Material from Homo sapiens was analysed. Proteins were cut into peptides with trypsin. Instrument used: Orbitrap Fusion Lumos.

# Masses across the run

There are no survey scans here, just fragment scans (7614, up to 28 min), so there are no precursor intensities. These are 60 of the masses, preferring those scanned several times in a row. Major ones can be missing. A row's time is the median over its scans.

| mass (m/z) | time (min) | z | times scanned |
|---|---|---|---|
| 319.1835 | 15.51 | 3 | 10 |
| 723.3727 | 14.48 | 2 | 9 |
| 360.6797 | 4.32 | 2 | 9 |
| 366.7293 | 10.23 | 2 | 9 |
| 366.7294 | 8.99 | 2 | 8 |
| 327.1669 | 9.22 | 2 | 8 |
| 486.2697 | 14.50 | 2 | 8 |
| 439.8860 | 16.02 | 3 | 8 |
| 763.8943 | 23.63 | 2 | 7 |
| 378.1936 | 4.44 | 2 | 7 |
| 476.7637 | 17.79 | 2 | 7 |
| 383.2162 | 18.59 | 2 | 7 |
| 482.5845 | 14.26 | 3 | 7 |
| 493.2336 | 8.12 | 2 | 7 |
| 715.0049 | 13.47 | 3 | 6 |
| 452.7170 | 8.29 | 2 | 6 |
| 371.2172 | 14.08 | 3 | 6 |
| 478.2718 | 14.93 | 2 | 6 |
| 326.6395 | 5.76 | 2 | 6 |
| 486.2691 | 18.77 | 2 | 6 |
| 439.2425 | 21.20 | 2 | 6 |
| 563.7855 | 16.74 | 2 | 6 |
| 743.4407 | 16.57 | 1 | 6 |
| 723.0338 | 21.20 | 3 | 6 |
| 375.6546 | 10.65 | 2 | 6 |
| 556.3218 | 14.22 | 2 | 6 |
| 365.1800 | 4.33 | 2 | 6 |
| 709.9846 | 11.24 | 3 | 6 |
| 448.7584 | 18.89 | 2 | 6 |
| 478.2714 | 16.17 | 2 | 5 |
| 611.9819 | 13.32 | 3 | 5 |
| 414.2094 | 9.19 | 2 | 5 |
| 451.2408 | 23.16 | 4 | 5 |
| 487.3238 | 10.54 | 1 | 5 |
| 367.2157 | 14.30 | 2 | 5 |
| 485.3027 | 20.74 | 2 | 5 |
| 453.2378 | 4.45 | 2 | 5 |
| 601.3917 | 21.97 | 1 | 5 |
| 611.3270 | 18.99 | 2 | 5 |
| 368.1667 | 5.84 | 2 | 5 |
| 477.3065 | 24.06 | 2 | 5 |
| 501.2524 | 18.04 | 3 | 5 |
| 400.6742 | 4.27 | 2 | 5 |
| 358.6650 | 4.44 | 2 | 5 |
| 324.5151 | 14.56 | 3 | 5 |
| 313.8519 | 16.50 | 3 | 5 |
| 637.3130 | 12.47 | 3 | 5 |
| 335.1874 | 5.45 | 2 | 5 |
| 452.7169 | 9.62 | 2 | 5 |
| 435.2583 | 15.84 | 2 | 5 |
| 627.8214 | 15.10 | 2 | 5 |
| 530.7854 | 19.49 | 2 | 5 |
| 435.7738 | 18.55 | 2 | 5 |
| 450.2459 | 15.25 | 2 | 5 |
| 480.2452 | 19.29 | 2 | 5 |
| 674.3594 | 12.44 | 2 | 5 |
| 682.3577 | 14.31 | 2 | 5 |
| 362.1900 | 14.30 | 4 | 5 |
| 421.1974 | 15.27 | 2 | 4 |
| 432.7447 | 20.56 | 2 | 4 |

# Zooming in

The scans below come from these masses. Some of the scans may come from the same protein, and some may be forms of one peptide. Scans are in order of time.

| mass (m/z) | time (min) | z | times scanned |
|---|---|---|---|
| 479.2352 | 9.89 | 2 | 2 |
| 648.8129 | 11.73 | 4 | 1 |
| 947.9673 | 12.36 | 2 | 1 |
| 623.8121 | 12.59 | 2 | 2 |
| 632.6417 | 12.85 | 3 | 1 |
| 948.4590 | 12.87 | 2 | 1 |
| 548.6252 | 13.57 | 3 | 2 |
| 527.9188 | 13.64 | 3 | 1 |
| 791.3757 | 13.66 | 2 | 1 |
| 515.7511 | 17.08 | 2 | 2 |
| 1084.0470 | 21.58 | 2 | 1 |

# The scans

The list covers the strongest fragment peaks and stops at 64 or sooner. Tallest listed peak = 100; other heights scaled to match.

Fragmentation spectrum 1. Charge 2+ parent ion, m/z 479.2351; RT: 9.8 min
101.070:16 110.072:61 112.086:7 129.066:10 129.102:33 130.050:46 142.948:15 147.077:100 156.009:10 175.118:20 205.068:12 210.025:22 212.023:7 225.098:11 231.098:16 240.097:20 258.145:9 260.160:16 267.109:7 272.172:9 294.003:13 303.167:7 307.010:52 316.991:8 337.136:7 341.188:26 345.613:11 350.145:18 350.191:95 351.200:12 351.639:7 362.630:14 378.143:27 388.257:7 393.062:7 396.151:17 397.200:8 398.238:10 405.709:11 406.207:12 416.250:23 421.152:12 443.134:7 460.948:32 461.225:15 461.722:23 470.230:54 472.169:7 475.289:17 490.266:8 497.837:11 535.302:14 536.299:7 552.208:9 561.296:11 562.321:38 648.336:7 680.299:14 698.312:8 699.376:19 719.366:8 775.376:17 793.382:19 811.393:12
Best candidate: EEHSSKLQ
Assignment confidence: very strong, 99%
Next best: none
Peak identities:
101.070 → immonium Q
110.072 → immonium H
129.066 → y1-H2O
130.050 → y1-NH3
147.077 → y1
225.098 → internal-HS
231.098 → a2
260.160 → y2
267.109 → internal-EH
303.167 → internal-SSK
341.188 → y6-H2O 2+
350.191 → y6 2+
378.143 → b3-H2O
388.257 → y3
396.151 → b3
397.200 → b7-H2O 2+
405.709 → y7-H2O 2+
406.207 → b7 2+
416.250 → internal-SSKL
470.230 → p-H2O 2+
475.289 → y4
552.208 → b5-H2O
562.321 → y5
680.299 → b6-H2O
698.312 → b6
699.376 → y6
793.382 → b7-H2O
811.393 → b7

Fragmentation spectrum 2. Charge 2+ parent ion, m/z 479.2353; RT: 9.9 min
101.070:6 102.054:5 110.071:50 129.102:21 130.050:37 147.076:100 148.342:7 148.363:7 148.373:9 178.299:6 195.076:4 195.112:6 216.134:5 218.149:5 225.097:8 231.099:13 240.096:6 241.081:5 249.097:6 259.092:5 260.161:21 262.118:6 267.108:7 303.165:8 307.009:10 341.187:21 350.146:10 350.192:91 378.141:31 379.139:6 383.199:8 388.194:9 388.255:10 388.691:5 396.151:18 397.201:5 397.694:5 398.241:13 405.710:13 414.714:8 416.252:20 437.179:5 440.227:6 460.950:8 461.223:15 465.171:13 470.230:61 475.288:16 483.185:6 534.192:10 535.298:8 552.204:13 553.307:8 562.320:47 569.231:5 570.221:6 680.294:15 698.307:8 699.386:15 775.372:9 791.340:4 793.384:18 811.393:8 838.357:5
The same precursor as scan 1 and at about the same time. Recurring here: scan 1's b6, b7, y1, y2, y3, y4, y5 and y6 2+.
Best candidate: EEHSSKLQ
Assignment confidence: very strong, 99%
Next best: none
Peak identities:
101.070 → immonium Q
102.054 → a1
110.071 → immonium H
130.050 → y1-NH3
147.076 → y1
216.134 → internal-SK
225.097 → internal-HS
231.099 → a2
241.081 → b2-H2O
249.097 → internal-EH-H2O
259.092 → b2
260.161 → y2
267.108 → internal-EH
303.165 → internal-SSK
341.187 → y6-H2O 2+
350.192 → y6 2+
378.141 → b3-H2O
388.255 → y3
396.151 → b3
405.710 → y7-H2O 2+
414.714 → y7 2+
416.252 → internal-SSKL
440.227 → internal-HSSK
465.171 → b4-H2O
470.230 → p-H2O 2+
475.288 → y4
483.185 → b4
552.204 → b5-H2O
562.320 → y5
570.221 → b5
680.294 → b6-H2O
698.307 → b6
793.384 → b7-H2O
811.393 → b7

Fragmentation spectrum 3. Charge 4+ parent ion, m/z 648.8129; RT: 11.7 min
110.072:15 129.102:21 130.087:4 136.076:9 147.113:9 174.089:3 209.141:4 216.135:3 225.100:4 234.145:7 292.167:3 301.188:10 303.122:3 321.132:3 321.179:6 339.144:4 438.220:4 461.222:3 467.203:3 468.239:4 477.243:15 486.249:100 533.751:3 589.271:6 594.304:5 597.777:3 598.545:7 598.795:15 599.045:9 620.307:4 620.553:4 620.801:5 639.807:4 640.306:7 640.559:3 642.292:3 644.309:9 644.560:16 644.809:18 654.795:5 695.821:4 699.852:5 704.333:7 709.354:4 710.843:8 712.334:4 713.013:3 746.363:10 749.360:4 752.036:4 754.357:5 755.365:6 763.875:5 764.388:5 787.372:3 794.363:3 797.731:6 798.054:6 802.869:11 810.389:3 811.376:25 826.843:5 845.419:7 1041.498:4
Best candidate: NSHQNKGHYQNVVDVREEHSSK
Assignment confidence: very strong, 99%
Next best: none
Peak identities:
110.072 → immonium H
129.102 → y1-H2O
130.087 → y1-NH3
136.076 → immonium Y
147.113 → y1
174.089 → a2
216.135 → y2-H2O
225.100 → b4-H2O 2+
234.145 → y2
321.132 → b3-H2O
321.179 → y3
339.144 → b3
467.203 → b4
477.243 → y8-H2O 2+
486.249 → y8 2+
533.751 → b9 2+
589.271 → b10-NH3 2+
597.777 → b10 2+
598.545 → y20 4+
598.795 → y20 4+ M+1
599.045 → y20 4+ M+2
620.307 → y21 4+
620.553 → y21 4+ M+1
620.801 → y21 4+ M+2
644.309 → p-H2O 4+
644.560 → p-NH3 4+
644.809 → p-NH3 4+ M+1
654.795 → b11 2+
695.821 → b12-NH3 2+
699.852 → y12 2+
704.333 → b12 2+
709.354 → y18 3+
712.334 → b18 3+
752.036 → y19 3+
755.365 → y13-NH3 2+
763.875 → y13 2+
797.731 → y20 3+
802.869 → b14-NH3 2+
811.376 → b14 2+
845.419 → y14 2+

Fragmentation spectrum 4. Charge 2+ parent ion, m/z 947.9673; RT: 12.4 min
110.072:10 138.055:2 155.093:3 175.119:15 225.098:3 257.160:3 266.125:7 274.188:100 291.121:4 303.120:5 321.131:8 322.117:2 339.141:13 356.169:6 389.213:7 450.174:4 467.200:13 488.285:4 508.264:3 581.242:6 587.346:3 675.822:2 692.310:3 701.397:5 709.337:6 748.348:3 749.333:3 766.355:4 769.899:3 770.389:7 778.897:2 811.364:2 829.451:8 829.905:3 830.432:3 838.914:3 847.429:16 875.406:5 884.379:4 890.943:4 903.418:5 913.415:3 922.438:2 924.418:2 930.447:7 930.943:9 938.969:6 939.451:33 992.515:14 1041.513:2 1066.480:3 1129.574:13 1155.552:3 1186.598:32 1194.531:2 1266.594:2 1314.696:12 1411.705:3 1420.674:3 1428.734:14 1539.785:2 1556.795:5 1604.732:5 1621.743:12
Best candidate: NSHQNKGHYQNVVDVR
Assignment confidence: very strong, 99%
Next best: none
Peak identities:
110.072 → immonium H
175.119 → y1
225.098 → internal-SH
257.160 → y2-NH3
266.125 → internal-HQ
274.188 → y2
321.131 → b3-H2O
322.117 → b3-NH3
339.141 → b3
389.213 → y3
450.174 → b4-NH3
467.200 → b4
488.285 → y4
508.264 → internal-HQNK
581.242 → b5
587.346 → y5
692.310 → b6-NH3
701.397 → y6
709.337 → b6
748.348 → b7-H2O
749.333 → b7-NH3
766.355 → b7
769.899 → y13-H2O 2+
770.389 → y13-NH3 2+
778.897 → y13 2+
829.451 → y7
838.914 → y14-NH3 2+
847.429 → y14 2+
890.943 → y15 2+
903.418 → b8
938.969 → p-H2O 2+
939.451 → p-NH3 2+
992.515 → y8
1066.480 → b9
1129.574 → y9
1186.598 → y10
1194.531 → b10
1314.696 → y11
1411.705 → y12-NH3
1428.734 → y12
1556.795 → y13
1604.732 → b14-NH3
1621.743 → b14

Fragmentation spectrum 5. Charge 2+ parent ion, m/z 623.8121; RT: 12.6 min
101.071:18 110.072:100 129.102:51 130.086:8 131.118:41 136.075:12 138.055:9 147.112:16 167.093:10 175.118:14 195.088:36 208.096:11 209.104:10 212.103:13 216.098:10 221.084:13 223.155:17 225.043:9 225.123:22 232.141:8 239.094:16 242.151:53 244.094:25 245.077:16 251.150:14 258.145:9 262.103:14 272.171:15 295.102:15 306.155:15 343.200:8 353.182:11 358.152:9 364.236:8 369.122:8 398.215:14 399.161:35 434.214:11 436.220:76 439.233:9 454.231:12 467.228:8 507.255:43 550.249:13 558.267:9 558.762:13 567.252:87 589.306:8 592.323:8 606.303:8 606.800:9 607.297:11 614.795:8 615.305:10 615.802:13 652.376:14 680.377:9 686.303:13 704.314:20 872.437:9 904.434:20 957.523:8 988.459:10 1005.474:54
Best candidate: LQTSLHPAHQD
Assignment confidence: very strong, 99%
Next best: none
Peak identities:
101.071 → immonium Q
110.072 → immonium H
209.104 → internal-AH
223.155 → internal-LH-CO
225.123 → b2-NH3
242.151 → b2
244.094 → y2-H2O
245.077 → y2-NH3
251.150 → internal-LH
262.103 → y2
306.155 → internal-HPA
343.200 → b3
399.161 → y3
434.214 → internal-PAHQ
439.233 → internal-TSLH
558.267 → y10-H2O 2+
558.762 → y10-NH3 2+
567.252 → y5
614.795 → p-H2O 2+
615.305 → p-NH3 2+
615.802 → p-NH3 2+ M+1
652.376 → a6
680.377 → b6
686.303 → y6-H2O
704.314 → y6
904.434 → y8
988.459 → y9-NH3
1005.474 → y9

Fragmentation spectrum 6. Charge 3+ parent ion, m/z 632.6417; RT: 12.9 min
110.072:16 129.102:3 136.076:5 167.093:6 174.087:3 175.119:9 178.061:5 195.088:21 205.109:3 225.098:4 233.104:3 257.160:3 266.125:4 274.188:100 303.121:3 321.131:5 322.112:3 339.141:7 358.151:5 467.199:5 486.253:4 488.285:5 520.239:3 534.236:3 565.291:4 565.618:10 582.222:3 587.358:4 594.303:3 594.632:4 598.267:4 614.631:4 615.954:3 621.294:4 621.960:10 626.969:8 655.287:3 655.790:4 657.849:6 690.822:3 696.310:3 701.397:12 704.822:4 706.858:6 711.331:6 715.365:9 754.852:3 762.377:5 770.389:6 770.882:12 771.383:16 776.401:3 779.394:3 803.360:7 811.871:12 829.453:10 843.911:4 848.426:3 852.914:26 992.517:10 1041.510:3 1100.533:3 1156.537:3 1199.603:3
Against scan 4, this peptide measures about 0.98 Da heavier. The peaks in common include scan 4's b3, b4, y1, y2, y4, y6, y7 and y8. Moved by the same mass, divided by the ion's charge: that scan's b5 to 582.222, y13 2+ to 779.394.
Best candidate: NSHQN[Deamidated]KGHYQNVVDVR
Assignment confidence: very strong, 98%
Next best: none
Peak identities:
110.072 → immonium H
136.076 → immonium Y
167.093 → internal-GH-CO
174.087 → a2
175.119 → y1
195.088 → internal-GH
225.098 → b4-H2O 2+
257.160 → y2-NH3
266.125 → internal-HQ
274.188 → y2
321.131 → b3-H2O
322.112 → b3-NH3
339.141 → b3
358.151 → internal-GHY
467.199 → b4
488.285 → y4
534.236 → b9 2+
565.291 → y9 2+
565.618 → y14 3+
582.222 → b5
594.632 → y15 3+
598.267 → b10 2+
626.969 → p-NH3 3+
655.287 → b11 2+
655.790 → b11 2+ M+1
657.849 → y11 2+
696.310 → b12-NH3 2+
701.397 → y6
704.822 → b12 2+
715.365 → y12 2+
770.389 → y13-H2O 2+
770.882 → y13-NH3 2+
771.383 → y13-NH3 2+ M+1
779.394 → y13 2+
803.360 → b14-NH3 2+
811.871 → b14 2+
829.453 → y7
992.517 → y8

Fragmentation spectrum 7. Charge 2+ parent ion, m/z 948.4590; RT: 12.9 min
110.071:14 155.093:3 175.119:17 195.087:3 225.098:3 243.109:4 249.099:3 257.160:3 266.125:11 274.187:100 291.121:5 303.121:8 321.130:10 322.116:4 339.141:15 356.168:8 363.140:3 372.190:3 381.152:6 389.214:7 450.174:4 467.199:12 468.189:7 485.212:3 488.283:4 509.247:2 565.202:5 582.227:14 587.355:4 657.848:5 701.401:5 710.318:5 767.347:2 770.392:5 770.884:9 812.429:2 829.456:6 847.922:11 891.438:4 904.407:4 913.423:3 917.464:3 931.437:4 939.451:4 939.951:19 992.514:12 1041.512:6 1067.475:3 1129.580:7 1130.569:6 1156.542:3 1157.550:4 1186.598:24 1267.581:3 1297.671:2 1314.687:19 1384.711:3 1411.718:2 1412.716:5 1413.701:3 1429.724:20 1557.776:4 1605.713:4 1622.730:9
The same neutral mass as scan 6, at another charge and at about the same time. The peaks in common include that scan's b5, y1, y2, y4, y6, y7, y8 and y11 2+.
Best candidate: NSHQN[Deamidated]KGHYQNVVDVR
Assignment confidence: very strong, 99%
Next best: none
Peak identities:
110.071 → immonium H
175.119 → y1
195.087 → internal-GH
225.098 → internal-SH
243.109 → internal-QN
257.160 → y2-NH3
266.125 → internal-HQ
274.187 → y2
321.130 → b3-H2O
322.116 → b3-NH3
339.141 → b3
372.190 → y3-NH3
381.152 → internal-HQN[Deamidated]
389.214 → y3
450.174 → b4-NH3
467.199 → b4
488.283 → y4
509.247 → internal-HQN[Deamidated]K
565.202 → b5-NH3
582.227 → b5
587.355 → y5
657.848 → y11 2+
701.401 → y6
710.318 → b6
767.347 → b7
770.392 → y13-H2O 2+
770.884 → y13-NH3 2+
812.429 → y7-NH3
829.456 → y7
847.922 → y14 2+
891.438 → y15 2+
904.407 → b8
939.451 → p-H2O 2+
939.951 → p-NH3 2+
992.514 → y8
1067.475 → b9
1129.580 → y9
1186.598 → y10
1297.671 → y11-NH3
1314.687 → y11
1411.718 → y12-H2O
1429.724 → y12
1557.776 → y13
1605.713 → b14-NH3
1622.730 → b14

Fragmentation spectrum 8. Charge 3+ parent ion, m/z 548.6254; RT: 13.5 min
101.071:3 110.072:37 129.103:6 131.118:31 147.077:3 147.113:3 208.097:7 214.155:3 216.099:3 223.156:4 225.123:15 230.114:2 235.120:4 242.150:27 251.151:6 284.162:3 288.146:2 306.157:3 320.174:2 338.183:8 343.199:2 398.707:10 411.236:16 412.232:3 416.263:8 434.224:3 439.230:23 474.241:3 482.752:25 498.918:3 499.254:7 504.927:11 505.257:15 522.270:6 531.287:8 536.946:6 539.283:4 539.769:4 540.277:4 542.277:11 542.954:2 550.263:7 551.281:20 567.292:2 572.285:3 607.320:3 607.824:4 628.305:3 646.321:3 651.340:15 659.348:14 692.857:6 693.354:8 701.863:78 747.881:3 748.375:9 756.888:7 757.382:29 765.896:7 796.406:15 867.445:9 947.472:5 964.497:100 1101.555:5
Compared with scan 5, this peptide measures about 397.24 Da heavier. Recurring here: scan 5's b2 and b3. Moved by the same mass: that scan's y2 to 659.348 (y5 here), y3 to 796.406 (y6 here), y5 to 964.497 (y8 here), y6 to 1101.555 (y9 here).
Best candidate: LQTSLHPAHQDRLQ
Assignment confidence: very strong, 99%
Next best: none
Peak identities:
101.071 → immonium Q
110.072 → immonium H
147.077 → y1
214.155 → a2
223.156 → internal-LH-CO
225.123 → b2-NH3
230.114 → internal-QT
235.120 → internal-HP
242.150 → b2
251.151 → internal-LH
306.157 → internal-HPA
320.174 → internal-SLH-H2O
338.183 → internal-SLH
343.199 → b3
398.707 → y6 2+
416.263 → y3
434.224 → y7 2+
439.230 → internal-TSLH
474.241 → y8-NH3 2+
482.752 → y8 2+
531.287 → y4
542.277 → y9-H2O 2+
542.954 → p-NH3 3+
551.281 → y9 2+
607.824 → y10 2+
651.340 → y11 2+
659.348 → y5
692.857 → b12 2+
693.354 → y12-NH3 2+
701.863 → y12 2+
756.888 → y13-H2O 2+
757.382 → y13-NH3 2+
765.896 → y13 2+
796.406 → y6
867.445 → y7
947.472 → y8-NH3
964.497 → y8
1101.555 → y9

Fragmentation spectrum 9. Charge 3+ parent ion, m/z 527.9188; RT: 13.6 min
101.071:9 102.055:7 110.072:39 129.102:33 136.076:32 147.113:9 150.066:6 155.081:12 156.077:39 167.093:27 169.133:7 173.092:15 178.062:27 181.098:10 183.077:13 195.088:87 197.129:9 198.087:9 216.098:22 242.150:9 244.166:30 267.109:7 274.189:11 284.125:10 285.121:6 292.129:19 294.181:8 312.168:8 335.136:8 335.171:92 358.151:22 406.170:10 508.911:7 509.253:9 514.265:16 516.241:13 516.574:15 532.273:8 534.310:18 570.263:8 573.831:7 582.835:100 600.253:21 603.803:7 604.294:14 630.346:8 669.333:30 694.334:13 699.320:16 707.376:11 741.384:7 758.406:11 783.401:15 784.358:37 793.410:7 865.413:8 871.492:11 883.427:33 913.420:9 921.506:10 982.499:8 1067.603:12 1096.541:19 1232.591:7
Best candidate: GHYQNVVDVREEH
Assignment confidence: very strong, 99%
Next best: none
Peak identities:
101.071 → immonium Q
102.055 → immonium E
110.072 → immonium H
136.076 → immonium Y
156.077 → y1
167.093 → a2
195.088 → b2
267.109 → y2-H2O
285.121 → y2
292.129 → internal-YQ
335.171 → y5 2+
358.151 → b3
406.170 → internal-YQN
508.911 → y12 3+
514.265 → internal-VREE
570.263 → y4
600.253 → b5
603.803 → y10-H2O 2+
604.294 → y10-NH3 2+
669.333 → y5
694.334 → y11 2+
699.320 → b6
784.358 → y6
865.413 → y7-H2O
883.427 → y7
913.420 → b8
982.499 → y8
1096.541 → y9

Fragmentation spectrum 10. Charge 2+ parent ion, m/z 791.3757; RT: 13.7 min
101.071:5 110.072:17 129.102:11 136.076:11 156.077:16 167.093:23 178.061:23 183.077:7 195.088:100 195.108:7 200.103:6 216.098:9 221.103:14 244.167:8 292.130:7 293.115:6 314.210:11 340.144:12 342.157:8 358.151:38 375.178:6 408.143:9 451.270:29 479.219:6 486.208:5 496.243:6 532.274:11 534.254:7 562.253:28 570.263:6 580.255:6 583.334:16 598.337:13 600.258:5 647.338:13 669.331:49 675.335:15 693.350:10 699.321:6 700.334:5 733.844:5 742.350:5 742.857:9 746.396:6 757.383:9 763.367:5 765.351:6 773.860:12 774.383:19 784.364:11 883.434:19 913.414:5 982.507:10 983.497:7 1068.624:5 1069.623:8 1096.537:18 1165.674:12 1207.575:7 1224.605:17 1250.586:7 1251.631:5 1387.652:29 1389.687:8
Same neutral mass as scan 9, in a different charge state and at about the same time. The peaks in common include that scan's b8, y1, y4, y5, y6, y7, y8 and y9.
Best candidate: GHYQNVVDVREEH
Assignment confidence: very strong, 99%
Next best: none
Peak identities:
101.071 → immonium Q
110.072 → immonium H
136.076 → immonium Y
156.077 → y1
167.093 → a2
195.088 → b2
292.130 → internal-YQ
340.144 → b3-H2O
358.151 → b3
486.208 → b4
570.263 → y4
600.258 → b5
669.331 → y5
699.321 → b6
784.364 → y6
883.434 → y7
913.414 → b8
982.507 → y8
1096.537 → y9
1207.575 → y10-NH3
1224.605 → y10
1387.652 → y11

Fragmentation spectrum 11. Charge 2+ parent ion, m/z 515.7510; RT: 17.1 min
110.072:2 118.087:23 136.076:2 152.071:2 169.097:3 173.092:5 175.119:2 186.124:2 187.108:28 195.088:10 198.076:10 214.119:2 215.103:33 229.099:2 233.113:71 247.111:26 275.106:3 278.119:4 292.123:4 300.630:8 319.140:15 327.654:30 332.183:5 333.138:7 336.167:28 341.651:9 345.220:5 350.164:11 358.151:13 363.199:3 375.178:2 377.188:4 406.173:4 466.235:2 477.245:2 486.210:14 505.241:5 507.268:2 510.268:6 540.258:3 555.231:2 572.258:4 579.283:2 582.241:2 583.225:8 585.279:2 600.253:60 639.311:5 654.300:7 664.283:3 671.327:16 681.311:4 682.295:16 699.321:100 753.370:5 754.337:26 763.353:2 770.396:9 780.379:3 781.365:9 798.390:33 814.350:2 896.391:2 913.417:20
Against scan 9, the neutral mass is about 551.25 Da lighter. Recurring here: that scan's b2, b3, b5, b6 and b8. Moved by the same mass: scan 9's y5 to 118.087 (y1 here), y6 to 233.113 (y2 here), y7 to 332.183 (y3 here).
Best candidate: GHYQNVVDV
Assignment confidence: very strong, 99%
Next best: none
Peak identities:
110.072 → immonium H
118.087 → y1
136.076 → immonium Y
186.124 → internal-NV-CO
195.088 → b2
214.119 → internal-NV
215.103 → y2-H2O
233.113 → y2
300.630 → b5 2+
332.183 → y3
341.651 → b6-NH3 2+
350.164 → b6 2+
358.151 → b3
406.173 → internal-YQN
486.210 → b4
505.241 → internal-YQNV
572.258 → a5
582.241 → b5-H2O
583.225 → b5-NH3
600.253 → b5
671.327 → a6
681.311 → b6-H2O
682.295 → b6-NH3
699.321 → b6
770.396 → a7
780.379 → b7-H2O
781.365 → b7-NH3
798.390 → b7
896.391 → b8-NH3
913.417 → b8

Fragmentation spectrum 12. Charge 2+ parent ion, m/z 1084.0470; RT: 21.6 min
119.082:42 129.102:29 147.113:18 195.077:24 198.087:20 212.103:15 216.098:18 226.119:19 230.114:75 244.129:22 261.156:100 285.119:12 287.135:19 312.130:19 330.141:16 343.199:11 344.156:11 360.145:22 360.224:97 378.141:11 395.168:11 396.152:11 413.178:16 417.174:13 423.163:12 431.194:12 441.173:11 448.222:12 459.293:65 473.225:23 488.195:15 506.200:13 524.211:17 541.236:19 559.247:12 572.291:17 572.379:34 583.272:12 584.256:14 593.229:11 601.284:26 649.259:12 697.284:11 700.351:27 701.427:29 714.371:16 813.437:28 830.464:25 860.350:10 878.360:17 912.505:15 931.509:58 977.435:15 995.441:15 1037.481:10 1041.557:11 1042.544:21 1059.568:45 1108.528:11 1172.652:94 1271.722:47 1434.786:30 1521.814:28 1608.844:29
Best candidate: TQGGSQSSYVLQTEELVVNK
Assignment confidence: very strong, 99%
Next best: none
Peak identities:
129.102 → y1-H2O
147.113 → y1
198.087 → internal-SQ-H2O
212.103 → b2-H2O
216.098 → internal-SQ
230.114 → b2
244.129 → y2-NH3
261.156 → y2
287.135 → b3
330.141 → internal-QGGS
343.199 → y3-NH3
344.156 → b4
360.224 → y3
413.178 → b5-H2O
431.194 → b5
459.293 → y4
473.225 → internal-TEEL
488.195 → internal-QTEE
541.236 → b6-H2O
559.247 → b6
572.379 → y5
813.437 → y7-NH3
830.464 → y7
878.360 → b9-H2O
931.509 → y8
977.435 → b10-H2O
995.441 → b10
1041.557 → y9-H2O
1042.544 → y9-NH3
1059.568 → y9
1108.528 → b11
1172.652 → y10
1271.722 → y11
1434.786 → y12
1521.814 → y13
1608.844 → y14

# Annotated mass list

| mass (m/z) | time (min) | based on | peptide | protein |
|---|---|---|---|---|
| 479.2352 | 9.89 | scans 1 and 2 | EEHSSKLQ | SEMG2 |
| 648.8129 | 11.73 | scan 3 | NSHQNKGHYQNVVDVREEHSSK | SEMG2 |
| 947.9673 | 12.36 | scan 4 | NSHQNKGHYQNVVDVR | SEMG2 |
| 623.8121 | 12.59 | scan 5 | LQTSLHPAHQD | SEMG2 |
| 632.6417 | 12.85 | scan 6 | NSHQN[Deamidated]KGHYQNVVDVR | SEMG2 |
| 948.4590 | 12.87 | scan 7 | NSHQN[Deamidated]KGHYQNVVDVR | SEMG2 |
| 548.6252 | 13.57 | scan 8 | LQTSLHPAHQDRLQ | SEMG2 |
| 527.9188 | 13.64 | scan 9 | GHYQNVVDVREEH | SEMG2 |
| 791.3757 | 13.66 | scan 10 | GHYQNVVDVREEH | SEMG2 |
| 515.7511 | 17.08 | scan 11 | GHYQNVVDV | SEMG2 |
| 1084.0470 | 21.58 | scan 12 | TQGGSQSSYVLQTEELVVNK | SEMG2 |

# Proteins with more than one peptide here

- Scans 1, 2, 3, 4, 5, 6, 7, 8, 9, 10, 11 and 12: 8 peptides of Semenogelin-2 (SEMG2, Q02383). These scans cover residues 186-205 and 212-247 of its 582 residues.